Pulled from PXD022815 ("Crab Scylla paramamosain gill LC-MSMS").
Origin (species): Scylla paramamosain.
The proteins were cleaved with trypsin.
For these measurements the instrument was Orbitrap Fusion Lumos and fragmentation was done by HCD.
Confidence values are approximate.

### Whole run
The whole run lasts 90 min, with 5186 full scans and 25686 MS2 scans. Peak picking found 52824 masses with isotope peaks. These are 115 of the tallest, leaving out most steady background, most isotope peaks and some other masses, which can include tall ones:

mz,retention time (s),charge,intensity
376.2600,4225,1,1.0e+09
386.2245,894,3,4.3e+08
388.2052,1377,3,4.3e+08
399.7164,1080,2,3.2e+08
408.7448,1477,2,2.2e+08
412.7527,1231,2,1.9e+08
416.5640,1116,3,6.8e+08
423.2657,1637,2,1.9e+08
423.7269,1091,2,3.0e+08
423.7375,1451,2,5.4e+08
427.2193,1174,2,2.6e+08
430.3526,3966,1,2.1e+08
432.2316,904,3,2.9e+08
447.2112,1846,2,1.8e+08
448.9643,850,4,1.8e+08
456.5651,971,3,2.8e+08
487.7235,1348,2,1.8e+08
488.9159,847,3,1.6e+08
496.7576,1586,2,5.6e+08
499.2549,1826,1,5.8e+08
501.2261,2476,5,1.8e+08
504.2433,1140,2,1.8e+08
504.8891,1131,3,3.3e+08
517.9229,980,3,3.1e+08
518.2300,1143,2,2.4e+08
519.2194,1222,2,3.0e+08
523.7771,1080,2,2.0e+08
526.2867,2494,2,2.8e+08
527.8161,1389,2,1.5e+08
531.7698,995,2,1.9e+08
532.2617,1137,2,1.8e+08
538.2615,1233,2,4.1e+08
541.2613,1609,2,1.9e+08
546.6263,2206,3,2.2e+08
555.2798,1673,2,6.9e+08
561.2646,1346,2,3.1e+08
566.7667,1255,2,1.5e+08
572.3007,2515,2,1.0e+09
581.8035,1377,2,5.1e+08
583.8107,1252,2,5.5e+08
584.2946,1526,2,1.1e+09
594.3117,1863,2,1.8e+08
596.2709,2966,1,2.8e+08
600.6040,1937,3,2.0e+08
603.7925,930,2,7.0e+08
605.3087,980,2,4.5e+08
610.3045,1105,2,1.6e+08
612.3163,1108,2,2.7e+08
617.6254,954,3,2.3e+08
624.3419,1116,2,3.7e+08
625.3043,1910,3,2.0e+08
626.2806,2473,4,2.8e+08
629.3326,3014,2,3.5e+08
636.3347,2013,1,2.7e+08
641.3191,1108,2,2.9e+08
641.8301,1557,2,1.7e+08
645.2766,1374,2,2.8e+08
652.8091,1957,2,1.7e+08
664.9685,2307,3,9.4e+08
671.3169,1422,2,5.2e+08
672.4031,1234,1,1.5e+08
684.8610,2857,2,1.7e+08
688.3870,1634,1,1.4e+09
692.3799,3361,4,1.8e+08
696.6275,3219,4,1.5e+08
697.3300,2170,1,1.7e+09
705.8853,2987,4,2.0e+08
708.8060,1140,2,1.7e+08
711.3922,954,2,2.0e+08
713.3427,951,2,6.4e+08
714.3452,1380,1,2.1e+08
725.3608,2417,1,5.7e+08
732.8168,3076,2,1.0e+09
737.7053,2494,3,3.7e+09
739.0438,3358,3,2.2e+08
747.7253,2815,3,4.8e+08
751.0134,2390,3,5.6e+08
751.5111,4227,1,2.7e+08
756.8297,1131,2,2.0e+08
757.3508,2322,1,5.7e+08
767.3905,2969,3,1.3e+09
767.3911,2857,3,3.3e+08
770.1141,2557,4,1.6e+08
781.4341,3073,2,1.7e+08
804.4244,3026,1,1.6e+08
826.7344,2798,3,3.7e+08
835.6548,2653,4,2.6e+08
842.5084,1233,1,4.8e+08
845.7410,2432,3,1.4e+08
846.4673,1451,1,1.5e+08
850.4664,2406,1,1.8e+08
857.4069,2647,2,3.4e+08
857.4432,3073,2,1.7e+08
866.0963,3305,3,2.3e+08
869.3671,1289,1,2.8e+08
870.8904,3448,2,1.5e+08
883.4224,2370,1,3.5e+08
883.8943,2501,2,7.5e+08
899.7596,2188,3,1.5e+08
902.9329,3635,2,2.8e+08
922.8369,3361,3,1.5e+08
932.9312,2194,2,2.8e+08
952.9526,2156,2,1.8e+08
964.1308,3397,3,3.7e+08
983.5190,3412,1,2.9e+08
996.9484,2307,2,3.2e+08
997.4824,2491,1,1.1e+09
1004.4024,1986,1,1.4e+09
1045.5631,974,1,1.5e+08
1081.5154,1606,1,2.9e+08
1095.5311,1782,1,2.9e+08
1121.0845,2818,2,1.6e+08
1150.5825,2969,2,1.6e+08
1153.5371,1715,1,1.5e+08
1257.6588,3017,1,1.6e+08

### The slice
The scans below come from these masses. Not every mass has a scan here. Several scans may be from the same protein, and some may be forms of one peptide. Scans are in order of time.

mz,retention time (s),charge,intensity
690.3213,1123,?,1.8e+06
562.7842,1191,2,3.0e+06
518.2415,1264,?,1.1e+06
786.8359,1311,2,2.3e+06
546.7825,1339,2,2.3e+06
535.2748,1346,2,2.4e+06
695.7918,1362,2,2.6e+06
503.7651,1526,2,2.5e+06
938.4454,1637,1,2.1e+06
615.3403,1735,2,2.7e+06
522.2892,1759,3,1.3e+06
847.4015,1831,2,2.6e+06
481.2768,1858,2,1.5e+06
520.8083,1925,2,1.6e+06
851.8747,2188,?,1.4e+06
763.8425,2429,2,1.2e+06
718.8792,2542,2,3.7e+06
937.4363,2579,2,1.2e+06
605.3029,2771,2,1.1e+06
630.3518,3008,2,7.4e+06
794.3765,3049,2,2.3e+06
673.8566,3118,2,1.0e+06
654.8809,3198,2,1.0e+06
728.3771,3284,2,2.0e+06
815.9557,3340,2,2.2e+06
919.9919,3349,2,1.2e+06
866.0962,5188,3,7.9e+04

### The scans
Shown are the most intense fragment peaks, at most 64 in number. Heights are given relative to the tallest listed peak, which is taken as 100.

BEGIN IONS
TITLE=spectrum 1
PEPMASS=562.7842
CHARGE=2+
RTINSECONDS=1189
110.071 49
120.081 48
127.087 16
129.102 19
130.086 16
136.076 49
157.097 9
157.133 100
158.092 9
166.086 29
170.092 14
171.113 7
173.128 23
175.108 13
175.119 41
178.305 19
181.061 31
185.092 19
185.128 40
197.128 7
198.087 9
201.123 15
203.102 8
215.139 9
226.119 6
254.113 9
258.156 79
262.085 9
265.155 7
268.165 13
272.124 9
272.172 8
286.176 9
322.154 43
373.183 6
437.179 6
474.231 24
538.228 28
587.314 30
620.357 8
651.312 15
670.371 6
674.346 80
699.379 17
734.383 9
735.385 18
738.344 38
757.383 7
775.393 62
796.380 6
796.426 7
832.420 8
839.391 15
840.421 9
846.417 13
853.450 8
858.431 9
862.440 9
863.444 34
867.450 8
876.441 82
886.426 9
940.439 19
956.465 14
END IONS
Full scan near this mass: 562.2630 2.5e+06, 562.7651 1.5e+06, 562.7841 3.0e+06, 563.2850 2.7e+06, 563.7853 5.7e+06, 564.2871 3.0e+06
Peak identities: 175.119 (y(1)+); 322.154 (y(2)+); 437.179 (y(3)+); 538.228 (y(4)+); 651.312 (y(5)+); 738.344 (y(6)+); 839.391 (y(7)+); 940.439 (y(8)+); 185.128 (b(2)+); 286.176 (b(3)+); 158.092 (y(1)-NH3+); 258.156 (y(2)-CH4SO+); 373.183 (y(3)-CH4SO+); 474.231 (y(4)-CH4SO+); 587.314 (y(5)-CH4SO+); 674.346 (y(6)-CH4SO+); 775.393 (y(7)-CH4SO+); 876.441 (y(8)-CH4SO+); 268.165 (b(3)-H2O+); 670.371 (b(7)-H2O+); 157.133 (a(2)+)
Best hit: ALTTSLTDM[Oxidation]R 99%
Protein: C-1-tetrahydrofolate synthase, cytoplasmic (O3P69_012202, A0AAW0TC43)

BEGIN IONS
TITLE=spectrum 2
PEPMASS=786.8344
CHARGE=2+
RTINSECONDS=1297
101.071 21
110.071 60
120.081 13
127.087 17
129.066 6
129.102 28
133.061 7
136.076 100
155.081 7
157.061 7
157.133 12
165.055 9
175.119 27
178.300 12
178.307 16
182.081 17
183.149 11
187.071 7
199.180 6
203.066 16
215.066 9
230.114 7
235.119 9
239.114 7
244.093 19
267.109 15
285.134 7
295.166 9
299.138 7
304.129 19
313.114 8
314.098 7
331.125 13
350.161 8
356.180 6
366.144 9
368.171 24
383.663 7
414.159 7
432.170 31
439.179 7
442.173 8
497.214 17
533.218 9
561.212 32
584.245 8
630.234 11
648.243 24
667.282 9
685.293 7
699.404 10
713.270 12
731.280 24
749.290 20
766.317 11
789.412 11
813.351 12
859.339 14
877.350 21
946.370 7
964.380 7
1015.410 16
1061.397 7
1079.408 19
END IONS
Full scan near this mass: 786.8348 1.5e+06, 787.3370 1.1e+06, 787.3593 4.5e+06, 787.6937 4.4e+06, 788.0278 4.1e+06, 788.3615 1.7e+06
Peak identities: 182.081 (y(1)+); 295.166 (y(2)+); 432.170 (b(3)+); 561.212 (b(4)+); 648.243 (b(5)+); 749.290 (b(6)+); 877.350 (b(7)+); 439.179 (b(7)++); 964.380 (b(8)+); 1079.408 (b(9)+); 368.171 (b(3)-CH4SO+); 414.159 (b(3)-H2O+); 497.214 (b(4)-CH4SO+); 584.245 (b(5)-CH4SO+); 630.234 (b(5)-H2O+); 685.293 (b(6)-CH4SO+); 731.280 (b(6)-H2O+); 366.144 (b(6)-H2O++); 813.351 (b(7)-CH4SO+); 859.339 (b(7)-H2O+); 946.370 (b(8)-H2O+); 1015.410 (b(9)-CH4SO+); 1061.397 (b(9)-H2O+); 533.218 (a(4)+); 203.066 (int. SD); 230.114 (int. TQ); 239.114 (int. HE-CO); 244.093 (int. DQ); 267.109 (int. HE); 285.134 (int. FH); 313.114 (int. QSD-H2O); 331.125 (int. QSD); 101.071 (imm Q); 110.071 (imm H); 120.081 (imm F); 136.076 (imm Y)
Best hit: M[Oxidation]FHESTQSDQALY 99%
Protein: C-1-tetrahydrofolate synthase, cytoplasmic (O3P69_012202, A0AAW0TC43)

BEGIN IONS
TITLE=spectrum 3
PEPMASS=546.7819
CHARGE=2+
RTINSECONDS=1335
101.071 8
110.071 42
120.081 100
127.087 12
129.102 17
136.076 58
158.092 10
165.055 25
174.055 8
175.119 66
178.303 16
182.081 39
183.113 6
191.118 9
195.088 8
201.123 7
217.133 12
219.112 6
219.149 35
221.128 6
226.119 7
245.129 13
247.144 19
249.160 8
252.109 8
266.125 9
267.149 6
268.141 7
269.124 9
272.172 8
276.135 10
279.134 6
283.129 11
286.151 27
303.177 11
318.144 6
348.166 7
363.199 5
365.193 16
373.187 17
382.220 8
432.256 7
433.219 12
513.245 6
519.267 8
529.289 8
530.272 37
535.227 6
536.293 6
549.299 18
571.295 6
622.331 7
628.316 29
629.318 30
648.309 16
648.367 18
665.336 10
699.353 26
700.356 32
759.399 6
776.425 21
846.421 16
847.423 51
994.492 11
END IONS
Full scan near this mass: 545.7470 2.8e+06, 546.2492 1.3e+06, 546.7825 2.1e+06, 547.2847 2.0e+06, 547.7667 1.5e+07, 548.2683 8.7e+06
Peak identities: 175.119 (y(1)+); 303.177 (y(2)+); 571.295 (y(5)+); 286.151 (y(5)++); 628.316 (y(6)+); 699.353 (y(7)+); 846.421 (y(8)+); 247.144 (b(2)+); 158.092 (y(1)-NH3+); 219.149 (a(2)+); 269.124 (int. GPN); 276.135 (int. FAG); 101.071 (imm Q); 120.081 (imm F)
Best hit: VFFAGGPNQR 90%
Protein: 3-hydroxyanthranilate 3,4-dioxygenase (O3P69_000877, A0AAW0UV65)

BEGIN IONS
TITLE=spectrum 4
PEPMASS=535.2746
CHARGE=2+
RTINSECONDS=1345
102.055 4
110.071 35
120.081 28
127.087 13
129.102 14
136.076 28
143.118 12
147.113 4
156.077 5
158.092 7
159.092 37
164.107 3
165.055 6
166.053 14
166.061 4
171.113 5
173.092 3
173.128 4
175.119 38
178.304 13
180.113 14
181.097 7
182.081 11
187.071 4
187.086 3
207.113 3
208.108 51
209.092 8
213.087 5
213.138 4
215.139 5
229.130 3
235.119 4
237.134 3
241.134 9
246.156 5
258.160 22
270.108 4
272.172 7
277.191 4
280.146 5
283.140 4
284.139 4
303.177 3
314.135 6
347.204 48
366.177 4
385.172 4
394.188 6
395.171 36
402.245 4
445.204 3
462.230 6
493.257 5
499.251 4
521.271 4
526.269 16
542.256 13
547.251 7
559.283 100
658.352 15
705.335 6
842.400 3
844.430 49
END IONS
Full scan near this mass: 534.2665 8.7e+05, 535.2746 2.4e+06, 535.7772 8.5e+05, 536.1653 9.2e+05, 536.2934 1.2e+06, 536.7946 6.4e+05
Peak identities: 175.119 (y(1)+); 246.156 (y(2)+); 347.204 (y(3)+); 462.230 (y(4)+); 559.283 (y(5)+); 280.146 (y(5)++); 658.352 (y(6)+); 844.430 (y(7)+); 158.092 (y(1)-NH3+); 229.130 (y(2)-NH3+); 445.204 (y(4)-NH3+); 542.256 (y(5)-NH3+); 208.108 (b(2)-H2O+); 209.092 (b(2)-NH3+); 394.188 (b(3)-H2O+); 395.171 (b(3)-NH3+); 493.257 (b(4)-H2O+); 705.335 (b(6)-H2O+); 526.269 (precursor-H2O++); 173.092 (int. TA); 213.087 (int. PD); 284.139 (int. PW); 314.135 (int. PDT); 385.172 (int. PDTA); 159.092 (imm W)
Best hit: QPWVPDTAR 99%
Protein: 3-hydroxyanthranilate 3,4-dioxygenase (O3P69_000877, A0AAW0UV65)

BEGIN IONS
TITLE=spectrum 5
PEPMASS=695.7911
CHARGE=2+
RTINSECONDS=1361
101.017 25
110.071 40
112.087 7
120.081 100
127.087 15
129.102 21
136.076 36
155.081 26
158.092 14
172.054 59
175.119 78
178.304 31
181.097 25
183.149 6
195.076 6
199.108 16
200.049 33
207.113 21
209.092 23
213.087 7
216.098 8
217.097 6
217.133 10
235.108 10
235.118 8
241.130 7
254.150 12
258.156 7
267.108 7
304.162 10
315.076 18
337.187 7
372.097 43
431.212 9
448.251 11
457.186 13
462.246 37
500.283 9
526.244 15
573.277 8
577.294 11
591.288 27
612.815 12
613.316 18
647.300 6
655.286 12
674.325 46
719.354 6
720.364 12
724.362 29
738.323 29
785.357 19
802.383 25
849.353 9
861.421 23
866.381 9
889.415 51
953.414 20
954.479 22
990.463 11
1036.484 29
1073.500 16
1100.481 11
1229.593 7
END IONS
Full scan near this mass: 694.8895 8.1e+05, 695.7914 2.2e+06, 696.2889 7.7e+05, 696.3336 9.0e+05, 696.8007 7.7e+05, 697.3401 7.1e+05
Peak identities: 175.119 (y(1)+); 526.244 (y(4)+); 655.286 (y(5)+); 158.092 (y(1)-NH3+); 258.156 (y(2)-CH4SO+); 462.246 (y(4)-CH4SO+); 591.288 (y(5)-CH4SO+); 738.323 (y(6)-CH4SO+); 866.381 (y(7)-CH4SO+); 457.186 (y(7)-NH3++); 953.414 (y(8)-CH4SO+); 1100.481 (y(9)-CH4SO+); 209.092 (b(2)-H2O+); 199.108 (a(2)+); 112.087 (imm R-NH3); 120.081 (imm F)
Best hit: EPFSQM[Oxidation]EGFM[Oxidation]R 90%
Protein: Heat shock protein family member (D2DSH1)

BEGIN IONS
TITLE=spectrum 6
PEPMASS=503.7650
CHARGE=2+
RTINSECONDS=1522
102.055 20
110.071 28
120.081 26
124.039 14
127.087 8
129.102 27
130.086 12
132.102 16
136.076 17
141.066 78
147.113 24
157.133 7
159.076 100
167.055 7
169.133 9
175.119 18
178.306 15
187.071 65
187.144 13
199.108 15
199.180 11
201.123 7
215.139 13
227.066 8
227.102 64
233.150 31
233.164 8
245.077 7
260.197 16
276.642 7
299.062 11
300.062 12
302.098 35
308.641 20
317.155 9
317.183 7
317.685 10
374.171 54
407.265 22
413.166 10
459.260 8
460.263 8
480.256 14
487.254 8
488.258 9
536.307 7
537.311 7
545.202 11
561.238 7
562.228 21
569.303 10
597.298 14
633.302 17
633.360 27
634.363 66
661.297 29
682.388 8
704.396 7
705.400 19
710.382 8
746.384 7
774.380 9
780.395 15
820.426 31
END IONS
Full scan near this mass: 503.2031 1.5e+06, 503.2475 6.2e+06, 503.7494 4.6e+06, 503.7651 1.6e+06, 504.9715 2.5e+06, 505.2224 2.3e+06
Peak identities: 132.102 (y(1)+); 233.150 (y(2)+); 562.228 (b(5)+); 661.297 (b(6)+); 774.380 (b(7)+); 215.139 (y(2)-H2O+); 545.202 (b(5)-NH3+); 597.298 (b(6)-CH4SO+); 710.382 (b(7)-CH4SO+); 633.302 (a(6)+); 746.384 (a(7)+)
Best hit: KGDM[Oxidation]NVITL 75%
Protein: 3-hydroxyanthranilate 3,4-dioxygenase (O3P69_000877, A0AAW0UV65), if the peptide is right

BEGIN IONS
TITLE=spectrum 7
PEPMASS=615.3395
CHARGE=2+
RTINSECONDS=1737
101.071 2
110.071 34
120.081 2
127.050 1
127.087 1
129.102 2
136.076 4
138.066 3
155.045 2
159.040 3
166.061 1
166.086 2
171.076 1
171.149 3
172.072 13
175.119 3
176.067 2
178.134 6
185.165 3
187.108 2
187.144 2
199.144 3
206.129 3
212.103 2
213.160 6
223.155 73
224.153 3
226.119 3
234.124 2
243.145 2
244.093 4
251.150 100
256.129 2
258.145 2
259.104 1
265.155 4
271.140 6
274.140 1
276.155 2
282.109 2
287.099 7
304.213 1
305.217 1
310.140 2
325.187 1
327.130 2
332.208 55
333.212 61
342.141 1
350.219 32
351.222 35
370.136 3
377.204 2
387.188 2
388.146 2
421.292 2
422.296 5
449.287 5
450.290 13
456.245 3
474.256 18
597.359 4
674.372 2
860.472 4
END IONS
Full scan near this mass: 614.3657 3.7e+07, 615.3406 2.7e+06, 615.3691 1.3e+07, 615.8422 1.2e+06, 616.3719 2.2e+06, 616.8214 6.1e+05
Peak identities: 276.155 (y(2)+); 377.204 (y(3)+); 474.256 (y(4)+); 674.372 (y(6)+); 860.472 (y(8)+); 172.072 (b(2)+); 271.140 (b(3)+); 129.102 (y(1)-H2O+); 258.145 (y(2)-H2O+); 456.245 (y(4)-H2O+); 155.045 (b(2)-NH3+); 243.145 (a(3)+)
Best hit: GNVVSVSIPTEK 85%
Protein: RRM domain-containing protein (O3P69_019644, A0AAW0SY18)

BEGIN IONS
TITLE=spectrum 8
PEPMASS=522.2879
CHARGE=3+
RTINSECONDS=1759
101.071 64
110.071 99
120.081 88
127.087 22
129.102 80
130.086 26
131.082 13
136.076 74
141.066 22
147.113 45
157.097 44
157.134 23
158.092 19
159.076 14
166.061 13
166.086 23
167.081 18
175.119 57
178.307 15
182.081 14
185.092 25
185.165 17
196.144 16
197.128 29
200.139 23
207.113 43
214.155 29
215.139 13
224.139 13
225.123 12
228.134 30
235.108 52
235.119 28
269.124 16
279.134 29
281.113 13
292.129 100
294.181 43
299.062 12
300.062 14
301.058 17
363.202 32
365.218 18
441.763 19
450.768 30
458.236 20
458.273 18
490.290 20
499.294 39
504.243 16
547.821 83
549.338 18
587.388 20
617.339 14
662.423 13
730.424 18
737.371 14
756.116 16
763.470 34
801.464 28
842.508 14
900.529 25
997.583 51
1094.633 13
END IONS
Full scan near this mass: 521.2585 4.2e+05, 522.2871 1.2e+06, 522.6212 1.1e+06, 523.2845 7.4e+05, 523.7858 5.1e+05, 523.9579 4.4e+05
Peak identities: 147.113 (y(1)+); 294.181 (y(2)+); 365.218 (y(3)+); 549.338 (y(5)+); 662.423 (y(6)+); 763.470 (y(7)+); 900.529 (y(8)+); 450.768 (y(8)++); 997.583 (y(9)+); 499.294 (y(9)++); 1094.633 (y(10)+); 547.821 (y(10)++); 159.076 (b(2)+); 129.102 (y(1)-H2O+); 130.086 (y(1)-NH3+); 441.763 (y(8)-H2O++); 490.290 (y(9)-H2O++); 141.066 (b(2)-H2O+); 269.124 (b(3)-H2O+); 131.082 (a(2)+); 617.339 (int. PPHTIA); 101.071 (imm Q); 110.071 (imm H); 120.081 (imm F)
Best hit: ASQPSPPHTIALAFK 99%
Protein: 5-formyltetrahydrofolate cyclo-ligase (O3P69_005631, A0AAW0U9N3)

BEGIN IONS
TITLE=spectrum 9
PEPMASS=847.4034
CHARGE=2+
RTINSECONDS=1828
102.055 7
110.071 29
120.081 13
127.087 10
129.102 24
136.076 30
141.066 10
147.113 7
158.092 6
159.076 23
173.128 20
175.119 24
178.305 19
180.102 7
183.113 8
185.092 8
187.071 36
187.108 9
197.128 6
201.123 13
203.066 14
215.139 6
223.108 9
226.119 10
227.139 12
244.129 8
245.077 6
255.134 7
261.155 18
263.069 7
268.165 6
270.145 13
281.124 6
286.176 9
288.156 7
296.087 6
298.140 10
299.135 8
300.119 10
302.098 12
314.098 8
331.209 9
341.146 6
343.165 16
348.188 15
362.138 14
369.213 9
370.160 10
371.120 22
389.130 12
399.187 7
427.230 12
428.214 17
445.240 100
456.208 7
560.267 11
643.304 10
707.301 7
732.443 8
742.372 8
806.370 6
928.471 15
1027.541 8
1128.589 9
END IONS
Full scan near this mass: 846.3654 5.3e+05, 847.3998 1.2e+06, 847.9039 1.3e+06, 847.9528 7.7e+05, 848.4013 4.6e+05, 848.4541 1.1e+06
Peak identities: 147.113 (y(1)+); 261.155 (y(2)+); 348.188 (y(3)+); 445.240 (y(4)+); 560.267 (y(5)+); 707.301 (y(6)+); 806.370 (y(7)+); 187.071 (b(2)+); 302.098 (b(3)+); 389.130 (b(4)+); 129.102 (y(1)-H2O+); 244.129 (y(2)-NH3+); 427.230 (y(4)-H2O+); 428.214 (y(4)-NH3+); 643.304 (y(6)-CH4SO+); 742.372 (y(7)-CH4SO+); 928.471 (y(9)-CH4SO+); 1027.541 (y(10)-CH4SO+); 1128.589 (y(11)-CH4SO+); 371.120 (b(4)-H2O+); 159.076 (a(2)+); 268.165 (int. VSV-H2O); 270.145 (int. TVS-H2O); 281.124 (int. PSN-H2O); 286.176 (int. VSV); 288.156 (int. TVS); 299.135 (int. PSN); 300.119 (int. DPS); 362.138 (int. VM[Oxidation]D); 102.055 (imm E)
Best hit: GEDSITVSVVM[Oxidation]DPSNK 99%
Protein: 3-hydroxyanthranilate 3,4-dioxygenase (O3P69_000877, A0AAW0UV65)

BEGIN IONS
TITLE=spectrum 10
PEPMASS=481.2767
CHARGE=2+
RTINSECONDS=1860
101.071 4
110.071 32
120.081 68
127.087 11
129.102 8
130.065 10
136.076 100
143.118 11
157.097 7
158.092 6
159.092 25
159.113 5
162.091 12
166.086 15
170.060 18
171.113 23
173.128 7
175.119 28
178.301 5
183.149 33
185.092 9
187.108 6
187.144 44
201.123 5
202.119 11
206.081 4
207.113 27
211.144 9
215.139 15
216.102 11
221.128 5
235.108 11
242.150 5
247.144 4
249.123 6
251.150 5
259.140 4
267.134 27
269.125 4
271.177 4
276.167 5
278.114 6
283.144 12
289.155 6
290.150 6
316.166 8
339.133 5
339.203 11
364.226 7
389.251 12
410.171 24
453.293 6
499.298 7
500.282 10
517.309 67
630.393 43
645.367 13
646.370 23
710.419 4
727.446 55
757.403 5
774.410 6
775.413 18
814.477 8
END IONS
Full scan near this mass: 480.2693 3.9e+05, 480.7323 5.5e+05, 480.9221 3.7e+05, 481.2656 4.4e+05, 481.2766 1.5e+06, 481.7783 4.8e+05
Peak identities: 175.119 (y(1)+); 276.167 (y(2)+); 389.251 (y(3)+); 517.309 (y(4)+); 630.393 (y(5)+); 727.446 (y(6)+); 364.226 (y(6)++); 814.477 (y(7)+); 235.108 (b(2)+); 158.092 (y(1)-NH3+); 259.140 (y(2)-NH3+); 499.298 (y(4)-H2O+); 500.282 (y(4)-NH3+); 710.419 (y(6)-NH3+); 207.113 (a(2)+); 339.203 (int. PIQ); 101.071 (imm Q); 120.081 (imm F)
Best hit: FSPIQLTR 99%
Protein: C-1-tetrahydrofolate synthase, cytoplasmic (O3P69_012202, A0AAW0TC43)

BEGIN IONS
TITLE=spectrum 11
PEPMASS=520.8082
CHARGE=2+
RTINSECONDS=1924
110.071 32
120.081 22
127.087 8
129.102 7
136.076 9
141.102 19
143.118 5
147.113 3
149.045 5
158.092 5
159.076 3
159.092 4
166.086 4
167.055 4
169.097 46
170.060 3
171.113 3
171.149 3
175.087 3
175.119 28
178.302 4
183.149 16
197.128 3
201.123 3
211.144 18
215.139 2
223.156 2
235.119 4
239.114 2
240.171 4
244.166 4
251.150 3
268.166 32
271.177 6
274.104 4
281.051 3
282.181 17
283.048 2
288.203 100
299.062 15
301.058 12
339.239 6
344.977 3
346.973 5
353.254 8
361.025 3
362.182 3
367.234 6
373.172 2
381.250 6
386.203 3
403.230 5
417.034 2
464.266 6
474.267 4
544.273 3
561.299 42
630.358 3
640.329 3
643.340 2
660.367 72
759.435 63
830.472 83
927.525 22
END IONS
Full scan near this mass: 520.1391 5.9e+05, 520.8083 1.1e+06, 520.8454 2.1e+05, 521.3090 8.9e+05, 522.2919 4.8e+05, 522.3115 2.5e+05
Peak identities: 175.119 (y(1)+); 288.203 (y(2)+); 403.230 (y(3)+); 474.267 (y(4)+); 561.299 (y(5)+); 660.367 (y(6)+); 759.435 (y(7)+); 830.472 (y(8)+); 927.525 (y(9)+); 464.266 (y(9)++); 211.144 (b(2)+); 282.181 (b(3)+); 381.250 (b(4)+); 158.092 (y(1)-NH3+); 271.177 (y(2)-NH3+); 386.203 (y(3)-NH3+); 544.273 (y(5)-NH3+); 643.340 (y(6)-NH3+); 183.149 (a(2)+); 353.254 (a(4)+); 141.102 (int. PA-CO); 143.118 (int. AV-CO); 159.076 (int. SA); 169.097 (int. PA); 171.113 (int. AV); 268.166 (int. PAV); 274.104 (int. SAD); 367.234 (int. PAVV); 373.172 (int. VSAD)
Best hit: LPAVVSADLR 99%
Protein: Electron transfer flavoprotein subunit beta (O3P69_018181, A0AAW0TIW9)

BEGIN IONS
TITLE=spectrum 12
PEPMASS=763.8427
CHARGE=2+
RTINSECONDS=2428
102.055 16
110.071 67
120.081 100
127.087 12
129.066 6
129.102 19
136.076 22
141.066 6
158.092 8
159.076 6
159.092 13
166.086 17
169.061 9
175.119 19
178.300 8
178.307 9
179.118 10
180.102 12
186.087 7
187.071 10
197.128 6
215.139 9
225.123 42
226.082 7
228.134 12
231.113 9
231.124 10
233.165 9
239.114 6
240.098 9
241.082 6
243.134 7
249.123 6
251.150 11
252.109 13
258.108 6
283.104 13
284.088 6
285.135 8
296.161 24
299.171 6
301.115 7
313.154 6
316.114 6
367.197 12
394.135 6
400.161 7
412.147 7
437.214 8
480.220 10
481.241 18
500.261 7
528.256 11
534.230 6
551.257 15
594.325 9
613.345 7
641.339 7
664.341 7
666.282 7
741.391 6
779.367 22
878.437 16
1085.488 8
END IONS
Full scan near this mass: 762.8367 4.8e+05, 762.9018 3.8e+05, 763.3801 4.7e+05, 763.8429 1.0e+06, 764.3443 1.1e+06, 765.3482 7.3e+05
Peak identities: 166.086 (y(1)+); 313.154 (y(2)+); 528.256 (b(4)+); 641.339 (b(5)+); 1085.488 (b(9)+); 500.261 (a(4)+); 613.345 (a(5)+); 316.114 (int. EEG); 400.161 (int. DFH); 102.055 (imm E); 110.071 (imm H); 120.081 (imm F)
Best hit: KDFHLEEGEEFF 80%
Protein: 3-hydroxyanthranilate 3,4-dioxygenase (O3P69_000877, A0AAW0UV65), if the peptide is right

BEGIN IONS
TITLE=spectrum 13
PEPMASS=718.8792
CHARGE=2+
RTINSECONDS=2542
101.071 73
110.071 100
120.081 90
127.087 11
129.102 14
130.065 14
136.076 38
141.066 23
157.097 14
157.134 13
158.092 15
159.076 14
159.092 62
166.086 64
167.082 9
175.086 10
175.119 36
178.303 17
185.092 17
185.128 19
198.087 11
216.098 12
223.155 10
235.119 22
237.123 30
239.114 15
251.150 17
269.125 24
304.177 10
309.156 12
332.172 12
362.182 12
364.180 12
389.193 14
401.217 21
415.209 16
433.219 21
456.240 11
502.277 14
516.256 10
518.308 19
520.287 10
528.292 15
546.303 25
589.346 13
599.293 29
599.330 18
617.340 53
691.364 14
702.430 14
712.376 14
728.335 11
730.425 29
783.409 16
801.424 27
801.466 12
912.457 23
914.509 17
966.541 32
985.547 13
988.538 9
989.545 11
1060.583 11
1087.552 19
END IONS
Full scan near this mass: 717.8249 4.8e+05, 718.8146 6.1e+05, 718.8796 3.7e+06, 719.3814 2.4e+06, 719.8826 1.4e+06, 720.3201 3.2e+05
Against scan 8, the neutral mass is about 128.10 Da lighter. Recurring here: that scan's b(2)+. Shifted by that mass: scan 8's y(2)+ to 166.086 (y(1)+ here), y(3)+ to 237.123 (y(2)+ here), y(10)+ to 966.541 (y(9)+ here).
Peak identities: 166.086 (y(1)+); 237.123 (y(2)+); 966.541 (y(9)+); 159.076 (b(2)+); 1087.552 (b(11)+); 141.066 (b(2)-H2O+); 269.125 (b(3)-H2O+); 332.172 (int. PPH); 433.219 (int. PPHT); 516.256 (int. PSPPH); 520.287 (int. PHTIA); 546.303 (int. PPHTI); 617.340 (int. PPHTIA); 101.071 (imm Q); 110.071 (imm H); 120.081 (imm F)
Best hit: ASQPSPPHTIALAF 55%
Protein: 5-formyltetrahydrofolate cyclo-ligase (O3P69_005631, A0AAW0U9N3), if the peptide is right

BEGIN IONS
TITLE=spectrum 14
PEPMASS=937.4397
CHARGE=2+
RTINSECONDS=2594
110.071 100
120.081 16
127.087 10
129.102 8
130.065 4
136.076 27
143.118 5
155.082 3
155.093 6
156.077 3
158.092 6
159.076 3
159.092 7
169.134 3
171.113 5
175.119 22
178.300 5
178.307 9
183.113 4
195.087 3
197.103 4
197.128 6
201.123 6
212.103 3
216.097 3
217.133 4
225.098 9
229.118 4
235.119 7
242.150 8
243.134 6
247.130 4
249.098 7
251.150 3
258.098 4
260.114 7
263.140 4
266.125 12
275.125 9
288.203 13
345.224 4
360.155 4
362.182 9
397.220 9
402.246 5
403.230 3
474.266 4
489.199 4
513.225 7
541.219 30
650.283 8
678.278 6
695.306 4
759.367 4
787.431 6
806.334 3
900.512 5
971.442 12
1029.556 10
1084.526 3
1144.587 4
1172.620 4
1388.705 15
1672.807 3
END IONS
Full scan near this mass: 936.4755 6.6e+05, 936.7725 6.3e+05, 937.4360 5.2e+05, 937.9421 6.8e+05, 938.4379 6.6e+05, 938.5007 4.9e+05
Peak identities: 175.119 (y(1)+); 345.224 (y(3)+); 474.266 (y(4)+); 787.431 (y(7)+); 900.512 (y(8)+); 1029.556 (y(9)+); 1144.587 (y(10)+); 1388.705 (y(12)+); 225.098 (b(2)+); 158.092 (y(1)-NH3+); 1672.807 (y(15)-CH4SO+); 197.103 (a(2)+); 360.155 (int. PFD); 489.199 (int. PFDE); 110.071 (imm H); 120.081 (imm F)
Best hit: HSM[Oxidation]NPFDEIAIEEAVR 99%
Protein: Electron transfer flavoprotein subunit beta (O3P69_018181, A0AAW0TIW9)

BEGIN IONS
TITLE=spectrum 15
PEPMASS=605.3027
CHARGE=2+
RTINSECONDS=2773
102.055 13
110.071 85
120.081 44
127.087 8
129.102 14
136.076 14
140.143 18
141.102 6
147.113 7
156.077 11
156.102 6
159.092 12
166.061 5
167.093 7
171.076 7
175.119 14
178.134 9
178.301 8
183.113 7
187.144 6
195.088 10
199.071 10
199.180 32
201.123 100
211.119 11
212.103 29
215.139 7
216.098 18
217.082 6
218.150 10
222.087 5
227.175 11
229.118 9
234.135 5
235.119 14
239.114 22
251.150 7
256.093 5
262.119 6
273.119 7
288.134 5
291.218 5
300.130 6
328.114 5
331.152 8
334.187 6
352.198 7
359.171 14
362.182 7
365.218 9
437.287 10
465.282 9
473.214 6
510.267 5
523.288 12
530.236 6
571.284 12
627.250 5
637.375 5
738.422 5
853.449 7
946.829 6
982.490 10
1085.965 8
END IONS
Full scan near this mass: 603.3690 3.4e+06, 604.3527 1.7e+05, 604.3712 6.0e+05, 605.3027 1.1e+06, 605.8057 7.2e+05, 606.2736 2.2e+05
Peak identities: 147.113 (y(1)+); 218.150 (y(2)+); 365.218 (y(3)+); 523.288 (y(5)+); 229.118 (b(2)+); 129.102 (y(1)-H2O+); 201.123 (a(2)+); 102.055 (imm E); 120.081 (imm F)
Best hit: DIEDTLGTFAK 99%
Protein: Heat shock protein family member (D2DSH1)

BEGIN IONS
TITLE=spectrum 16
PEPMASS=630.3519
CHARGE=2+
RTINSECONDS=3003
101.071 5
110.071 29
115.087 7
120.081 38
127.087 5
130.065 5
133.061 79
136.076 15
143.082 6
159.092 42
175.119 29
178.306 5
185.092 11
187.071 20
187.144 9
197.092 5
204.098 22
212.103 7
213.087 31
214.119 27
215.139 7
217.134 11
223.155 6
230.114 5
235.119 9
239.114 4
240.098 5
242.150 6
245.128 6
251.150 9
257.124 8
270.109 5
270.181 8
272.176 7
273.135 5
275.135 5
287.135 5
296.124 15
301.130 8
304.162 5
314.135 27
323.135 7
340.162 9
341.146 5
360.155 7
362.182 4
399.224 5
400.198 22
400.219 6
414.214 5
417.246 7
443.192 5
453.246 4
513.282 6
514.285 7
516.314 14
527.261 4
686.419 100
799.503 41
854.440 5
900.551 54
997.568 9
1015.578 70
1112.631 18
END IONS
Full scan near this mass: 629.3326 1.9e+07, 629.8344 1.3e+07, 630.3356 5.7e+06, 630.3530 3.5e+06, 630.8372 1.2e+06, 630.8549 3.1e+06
Peak identities: 175.119 (y(1)+); 304.162 (y(2)+); 417.246 (y(3)+); 516.314 (y(4)+); 686.419 (y(6)+); 799.503 (y(7)+); 900.551 (y(8)+); 1015.578 (y(9)+); 1112.631 (y(10)+); 245.128 (b(2)+); 360.155 (b(3)+); 287.135 (y(2)-NH3+); 400.219 (y(3)-NH3+); 997.568 (y(9)-H2O+); 443.192 (b(4)-H2O+); 217.134 (a(2)+); 185.092 (int. PD-CO); 187.144 (int. TI-CO); 213.087 (int. PD); 215.139 (int. TI); 270.181 (int. GLV); 296.124 (int. PDT-H2O); 314.135 (int. PDT); 120.081 (imm F)
Best hit: FPDTIGLVIER 99%
Protein: 3-hydroxyanthranilate 3,4-dioxygenase (O3P69_000877, A0AAW0UV65)

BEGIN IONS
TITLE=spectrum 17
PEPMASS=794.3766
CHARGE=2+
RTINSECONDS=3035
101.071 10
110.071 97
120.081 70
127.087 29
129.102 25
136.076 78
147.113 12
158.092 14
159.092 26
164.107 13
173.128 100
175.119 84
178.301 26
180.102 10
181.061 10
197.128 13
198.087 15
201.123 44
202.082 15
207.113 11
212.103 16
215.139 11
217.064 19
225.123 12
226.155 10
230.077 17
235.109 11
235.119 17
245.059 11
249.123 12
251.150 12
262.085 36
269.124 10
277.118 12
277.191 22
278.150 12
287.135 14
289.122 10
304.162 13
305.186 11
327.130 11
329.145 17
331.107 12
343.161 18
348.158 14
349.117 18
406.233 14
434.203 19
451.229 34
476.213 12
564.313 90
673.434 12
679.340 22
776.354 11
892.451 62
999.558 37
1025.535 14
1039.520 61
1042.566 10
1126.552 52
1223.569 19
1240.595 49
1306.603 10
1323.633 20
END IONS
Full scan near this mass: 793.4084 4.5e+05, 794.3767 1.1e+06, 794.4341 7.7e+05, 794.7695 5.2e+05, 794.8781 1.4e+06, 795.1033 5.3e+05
Peak identities: 175.119 (y(1)+); 304.162 (y(2)+); 451.229 (y(3)+); 564.313 (y(4)+); 679.340 (y(5)+); 892.451 (y(7)+); 1039.520 (y(8)+); 1126.552 (y(9)+); 1240.595 (y(10)+); 201.123 (b(2)+); 348.158 (b(3)+); 158.092 (y(1)-NH3+); 287.135 (y(2)-NH3+); 434.203 (y(3)-NH3+); 776.354 (y(6)-NH3+); 1223.569 (y(10)-NH3+); 1323.633 (y(11)-CH4SO+); 173.128 (a(2)+); 202.082 (int. NS); 207.113 (int. SF-CO); 230.077 (int. ND); 235.109 (int. SF); 249.123 (int. FE-CO); 262.085 (int. M[Oxidation]N); 277.118 (int. FE); 329.145 (int. VND); 331.107 (int. M[Oxidation]NS-H2O); 343.161 (int. NDI); 349.117 (int. M[Oxidation]NS); 476.213 (int. FVND); 120.081 (imm F)
Best hit: SIM[Oxidation]NSFVNDIFER 99%
Protein: Histone H2B (O3P69_018379, A0AAW0SHG6)

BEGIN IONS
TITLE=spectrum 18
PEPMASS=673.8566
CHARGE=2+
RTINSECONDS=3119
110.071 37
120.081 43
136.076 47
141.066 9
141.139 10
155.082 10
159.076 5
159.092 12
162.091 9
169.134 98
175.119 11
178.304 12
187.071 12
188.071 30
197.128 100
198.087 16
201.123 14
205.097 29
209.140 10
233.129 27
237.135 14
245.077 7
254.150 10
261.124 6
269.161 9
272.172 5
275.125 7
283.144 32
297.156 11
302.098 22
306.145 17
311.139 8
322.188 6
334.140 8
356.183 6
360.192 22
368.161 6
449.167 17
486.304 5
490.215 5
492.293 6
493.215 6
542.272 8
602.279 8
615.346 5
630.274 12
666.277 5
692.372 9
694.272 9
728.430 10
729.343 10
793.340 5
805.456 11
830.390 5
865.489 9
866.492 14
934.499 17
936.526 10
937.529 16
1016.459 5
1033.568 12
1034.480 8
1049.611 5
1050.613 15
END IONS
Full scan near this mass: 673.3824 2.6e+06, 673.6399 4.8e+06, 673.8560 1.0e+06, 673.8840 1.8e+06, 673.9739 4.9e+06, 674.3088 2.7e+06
Peak identities: 175.119 (y(1)+); 322.188 (y(2)+); 492.293 (y(4)+); 692.372 (y(6)+); 805.456 (y(7)+); 934.499 (y(8)+); 1033.568 (y(9)+); 120.081 (imm F)
Best hit: GGAGAVELAEAVFR 90%
Protein: C-1-tetrahydrofolate synthase, cytoplasmic (O3P69_012202, A0AAW0TC43)

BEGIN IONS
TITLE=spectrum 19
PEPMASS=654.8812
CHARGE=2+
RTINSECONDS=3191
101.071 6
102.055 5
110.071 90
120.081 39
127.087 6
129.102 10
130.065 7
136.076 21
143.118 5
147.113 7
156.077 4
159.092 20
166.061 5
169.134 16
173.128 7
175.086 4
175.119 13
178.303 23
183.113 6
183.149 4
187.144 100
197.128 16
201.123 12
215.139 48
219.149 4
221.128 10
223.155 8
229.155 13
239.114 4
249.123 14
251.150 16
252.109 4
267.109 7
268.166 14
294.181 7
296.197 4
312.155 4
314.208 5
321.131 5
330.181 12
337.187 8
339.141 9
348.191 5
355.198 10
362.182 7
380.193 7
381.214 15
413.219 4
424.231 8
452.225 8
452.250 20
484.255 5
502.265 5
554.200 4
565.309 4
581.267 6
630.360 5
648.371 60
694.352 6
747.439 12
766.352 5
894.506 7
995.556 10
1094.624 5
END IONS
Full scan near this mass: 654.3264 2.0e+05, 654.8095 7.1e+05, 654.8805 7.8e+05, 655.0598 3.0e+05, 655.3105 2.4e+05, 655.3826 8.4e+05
Peak identities: 147.113 (y(1)+); 294.181 (y(2)+); 381.214 (y(3)+); 452.250 (y(4)+); 648.371 (y(6)+); 747.439 (y(7)+); 894.506 (y(8)+); 995.556 (y(9)+); 1094.624 (y(10)+); 215.139 (b(2)+); 314.208 (b(3)+); 129.102 (y(1)-H2O+); 630.360 (y(6)-H2O+); 197.128 (b(2)-H2O+); 296.197 (b(3)-H2O+); 187.144 (a(2)+); 173.128 (int. VT-CO); 183.113 (int. VT-H2O); 201.123 (int. VT); 221.128 (int. TF-CO); 249.123 (int. TF); 268.166 (int. PVA); 330.181 (int. VTF-H2O); 348.191 (int. VTF); 355.198 (int. PVAS); 502.265 (int. PVASF); 120.081 (imm F)
Best hit: TLVTFVPVASFK 99%
Protein: Large ribosomal subunit protein eL31 (O3P69_004599, A0AAW0UCP5)

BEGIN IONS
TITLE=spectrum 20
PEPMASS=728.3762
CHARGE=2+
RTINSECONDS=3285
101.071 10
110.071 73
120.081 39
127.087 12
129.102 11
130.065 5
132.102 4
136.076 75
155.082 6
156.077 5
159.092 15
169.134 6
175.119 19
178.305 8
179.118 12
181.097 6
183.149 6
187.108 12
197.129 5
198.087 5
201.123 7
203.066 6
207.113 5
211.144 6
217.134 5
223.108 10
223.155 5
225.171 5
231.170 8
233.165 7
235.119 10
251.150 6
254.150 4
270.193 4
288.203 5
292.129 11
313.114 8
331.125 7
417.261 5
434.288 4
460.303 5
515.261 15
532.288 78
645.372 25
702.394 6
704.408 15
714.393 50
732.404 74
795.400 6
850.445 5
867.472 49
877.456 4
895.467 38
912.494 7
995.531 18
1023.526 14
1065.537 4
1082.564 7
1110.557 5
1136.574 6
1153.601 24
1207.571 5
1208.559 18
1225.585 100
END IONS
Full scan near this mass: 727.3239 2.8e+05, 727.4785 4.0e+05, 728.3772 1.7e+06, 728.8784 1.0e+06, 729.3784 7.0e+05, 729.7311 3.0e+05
Peak identities: 132.102 (y(1)+); 231.170 (y(2)+); 270.193 (b(2)+); 417.261 (b(3)+); 532.288 (b(4)+); 645.372 (b(5)+); 732.404 (b(6)+); 895.467 (b(7)+); 1023.526 (b(8)+); 1110.557 (b(9)+); 1225.585 (b(10)+); 515.261 (b(4)-NH3+); 714.393 (b(6)-H2O+); 877.456 (b(7)-H2O+); 1207.571 (b(10)-H2O+); 1208.559 (b(10)-NH3+); 704.408 (a(6)+); 867.472 (a(7)+); 995.531 (a(8)+); 1082.564 (a(9)+); 201.123 (int. LS); 203.066 (int. SD); 292.129 (int. YQ); 313.114 (int. QSD-H2O); 331.125 (int. QSD); 101.071 (imm Q); 120.081 (imm F); 136.076 (imm Y)
Best hit: RLFDLSYQSDVL 99%
Protein: 3-hydroxyanthranilate 3,4-dioxygenase (O3P69_000877, A0AAW0UV65)

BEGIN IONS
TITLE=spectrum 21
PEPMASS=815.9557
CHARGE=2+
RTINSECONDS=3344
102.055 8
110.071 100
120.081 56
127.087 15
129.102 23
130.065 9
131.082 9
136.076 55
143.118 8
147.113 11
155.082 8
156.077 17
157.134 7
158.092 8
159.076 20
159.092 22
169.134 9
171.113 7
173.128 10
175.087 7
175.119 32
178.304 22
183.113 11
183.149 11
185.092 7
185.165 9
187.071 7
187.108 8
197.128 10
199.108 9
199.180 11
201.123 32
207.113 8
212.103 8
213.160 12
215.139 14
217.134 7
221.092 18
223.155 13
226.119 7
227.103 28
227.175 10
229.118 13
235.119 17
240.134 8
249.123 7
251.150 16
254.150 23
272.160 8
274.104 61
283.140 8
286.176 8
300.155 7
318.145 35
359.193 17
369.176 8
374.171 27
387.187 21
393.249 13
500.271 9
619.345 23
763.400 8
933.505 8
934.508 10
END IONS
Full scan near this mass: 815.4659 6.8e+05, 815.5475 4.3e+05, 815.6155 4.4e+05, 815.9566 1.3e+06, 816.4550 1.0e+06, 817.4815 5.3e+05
Peak identities: 147.113 (y(1)+); 393.249 (y(3)+); 619.345 (y(5)+); 763.400 (y(7)+); 933.505 (y(9)+); 159.076 (b(2)+); 274.104 (b(3)+); 387.187 (b(4)+); 500.271 (b(5)+); 129.102 (y(1)-H2O+); 369.176 (b(4)-H2O+); 131.082 (a(2)+); 359.193 (a(4)+); 300.155 (int. ADI); 374.171 (int. PEF); 102.055 (imm E); 120.081 (imm F)
Best hit: SADILVVGIGSPEFVK 99%
Protein: C-1-tetrahydrofolate synthase, cytoplasmic (O3P69_012202, A0AAW0TC43)

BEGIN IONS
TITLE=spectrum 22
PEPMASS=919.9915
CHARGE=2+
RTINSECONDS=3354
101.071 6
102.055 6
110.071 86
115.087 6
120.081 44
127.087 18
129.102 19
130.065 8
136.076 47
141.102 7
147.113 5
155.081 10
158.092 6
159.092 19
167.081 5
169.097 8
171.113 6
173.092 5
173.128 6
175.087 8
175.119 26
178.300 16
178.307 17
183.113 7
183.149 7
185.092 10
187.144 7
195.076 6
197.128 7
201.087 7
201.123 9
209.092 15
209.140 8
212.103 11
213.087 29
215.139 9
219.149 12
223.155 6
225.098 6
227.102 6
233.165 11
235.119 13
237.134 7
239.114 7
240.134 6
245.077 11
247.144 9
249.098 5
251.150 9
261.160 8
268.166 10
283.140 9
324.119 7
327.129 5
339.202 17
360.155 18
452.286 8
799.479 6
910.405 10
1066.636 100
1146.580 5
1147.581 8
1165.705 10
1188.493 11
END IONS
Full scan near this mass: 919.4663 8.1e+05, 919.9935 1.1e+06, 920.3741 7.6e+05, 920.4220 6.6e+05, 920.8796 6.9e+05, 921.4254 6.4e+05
Peak identities: 175.119 (y(1)+); 799.479 (y(8)+); 1066.636 (y(11)+); 1165.705 (y(12)+); 201.087 (b(2)+); 158.092 (y(1)-NH3+); 173.092 (a(2)+); 268.166 (int. PGL); 327.129 (int. NPD); 339.202 (int. PGLA); 360.155 (int. PDF); 452.286 (int. PGLAI); 101.071 (imm Q); 102.055 (imm E); 120.081 (imm F)
Best hit: AENPDFVPGLAIVQVGGR 90%
Protein: C-1-tetrahydrofolate synthase, cytoplasmic (O3P69_012202, A0AAW0TC43)

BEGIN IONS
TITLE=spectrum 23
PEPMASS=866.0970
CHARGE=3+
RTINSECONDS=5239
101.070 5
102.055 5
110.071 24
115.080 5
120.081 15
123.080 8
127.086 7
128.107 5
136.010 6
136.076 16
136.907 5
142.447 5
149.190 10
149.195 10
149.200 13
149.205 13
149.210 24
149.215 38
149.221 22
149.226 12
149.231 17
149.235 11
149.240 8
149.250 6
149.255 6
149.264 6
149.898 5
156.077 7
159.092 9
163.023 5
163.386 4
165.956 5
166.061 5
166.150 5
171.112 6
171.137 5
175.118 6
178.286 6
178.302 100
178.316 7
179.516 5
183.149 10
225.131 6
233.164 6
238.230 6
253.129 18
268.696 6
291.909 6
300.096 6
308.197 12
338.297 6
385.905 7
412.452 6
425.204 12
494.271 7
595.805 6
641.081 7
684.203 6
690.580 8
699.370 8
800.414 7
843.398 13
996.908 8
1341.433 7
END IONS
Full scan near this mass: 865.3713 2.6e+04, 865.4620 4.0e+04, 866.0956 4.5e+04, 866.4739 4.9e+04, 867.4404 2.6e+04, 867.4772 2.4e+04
Peak identities: none
Best hit: no reliable match

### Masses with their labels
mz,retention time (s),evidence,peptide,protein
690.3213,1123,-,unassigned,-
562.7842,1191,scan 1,ALTTSLTDM[Oxidation]R,"C-1-tetrahydrofolate synthase, cytoplasmic (A0AAW0TC43)"
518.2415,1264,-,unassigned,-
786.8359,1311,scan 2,M[Oxidation]FHESTQSDQALY,"C-1-tetrahydrofolate synthase, cytoplasmic (A0AAW0TC43)"
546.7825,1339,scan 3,VFFAGGPNQR,"3-hydroxyanthranilate 3,4-dioxygenase (A0AAW0UV65)"
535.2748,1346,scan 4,QPWVPDTAR,"3-hydroxyanthranilate 3,4-dioxygenase (A0AAW0UV65)"
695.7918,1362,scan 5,EPFSQM[Oxidation]EGFM[Oxidation]R,Heat shock protein family member (D2DSH1)
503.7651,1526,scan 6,KGDM[Oxidation]NVITL (uncertain),"3-hydroxyanthranilate 3,4-dioxygenase (A0AAW0UV65), if the peptide is right"
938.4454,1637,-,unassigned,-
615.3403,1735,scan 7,GNVVSVSIPTEK,RRM domain-containing protein (A0AAW0SY18)
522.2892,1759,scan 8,ASQPSPPHTIALAFK,5-formyltetrahydrofolate cyclo-ligase (A0AAW0U9N3)
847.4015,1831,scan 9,GEDSITVSVVM[Oxidation]DPSNK,"3-hydroxyanthranilate 3,4-dioxygenase (A0AAW0UV65)"
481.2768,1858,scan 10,FSPIQLTR,"C-1-tetrahydrofolate synthase, cytoplasmic (A0AAW0TC43)"
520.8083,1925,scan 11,LPAVVSADLR,Electron transfer flavoprotein subunit beta (A0AAW0TIW9)
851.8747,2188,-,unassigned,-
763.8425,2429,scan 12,KDFHLEEGEEFF (uncertain),"3-hydroxyanthranilate 3,4-dioxygenase (A0AAW0UV65), if the peptide is right"
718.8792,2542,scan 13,ASQPSPPHTIALAF (uncertain),"5-formyltetrahydrofolate cyclo-ligase (A0AAW0U9N3), if the peptide is right"
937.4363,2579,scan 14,HSM[Oxidation]NPFDEIAIEEAVR,Electron transfer flavoprotein subunit beta (A0AAW0TIW9)
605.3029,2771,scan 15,DIEDTLGTFAK,Heat shock protein family member (D2DSH1)
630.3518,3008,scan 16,FPDTIGLVIER,"3-hydroxyanthranilate 3,4-dioxygenase (A0AAW0UV65)"
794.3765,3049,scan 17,SIM[Oxidation]NSFVNDIFER,Histone H2B (A0AAW0SHG6)
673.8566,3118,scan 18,GGAGAVELAEAVFR,"C-1-tetrahydrofolate synthase, cytoplasmic (A0AAW0TC43)"
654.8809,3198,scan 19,TLVTFVPVASFK,Large ribosomal subunit protein eL31 (A0AAW0UCP5)
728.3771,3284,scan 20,RLFDLSYQSDVL,"3-hydroxyanthranilate 3,4-dioxygenase (A0AAW0UV65)"
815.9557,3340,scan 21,SADILVVGIGSPEFVK,"C-1-tetrahydrofolate synthase, cytoplasmic (A0AAW0TC43)"
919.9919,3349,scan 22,AENPDFVPGLAIVQVGGR,"C-1-tetrahydrofolate synthase, cytoplasmic (A0AAW0TC43)"
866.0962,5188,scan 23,unassigned,-

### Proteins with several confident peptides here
- Scans 1, 2, 10, 18, 21 and 22: 6 peptides of C-1-tetrahydrofolate synthase, cytoplasmic (O3P69_012202, A0AAW0TC43). These scans cover residues 107-124, 286-301, 542-554, 567-574, 652-661 and 869-882 of its 1026 residues.
- Scans 3, 4, 9, 16 and 20: 5 peptides of 3-hydroxyanthranilate 3,4-dioxygenase (O3P69_000877, A0AAW0UV65). These scans cover residues 65-74, 127-137, 199-207, 233-244 and 299-314 of its 324 residues. Scans 6 and 12 may belong here too.
- Scans 5 and 15: 2 peptides of Heat shock protein family member (D2DSH1). These scans cover residues 48-58 and 67-77 of its 200 residues.
- Scans 11 and 14: 2 peptides of Electron transfer flavoprotein subunit beta (O3P69_018181, A0AAW0TIW9). These scans cover residues 35-50 and 176-185 of its 254 residues.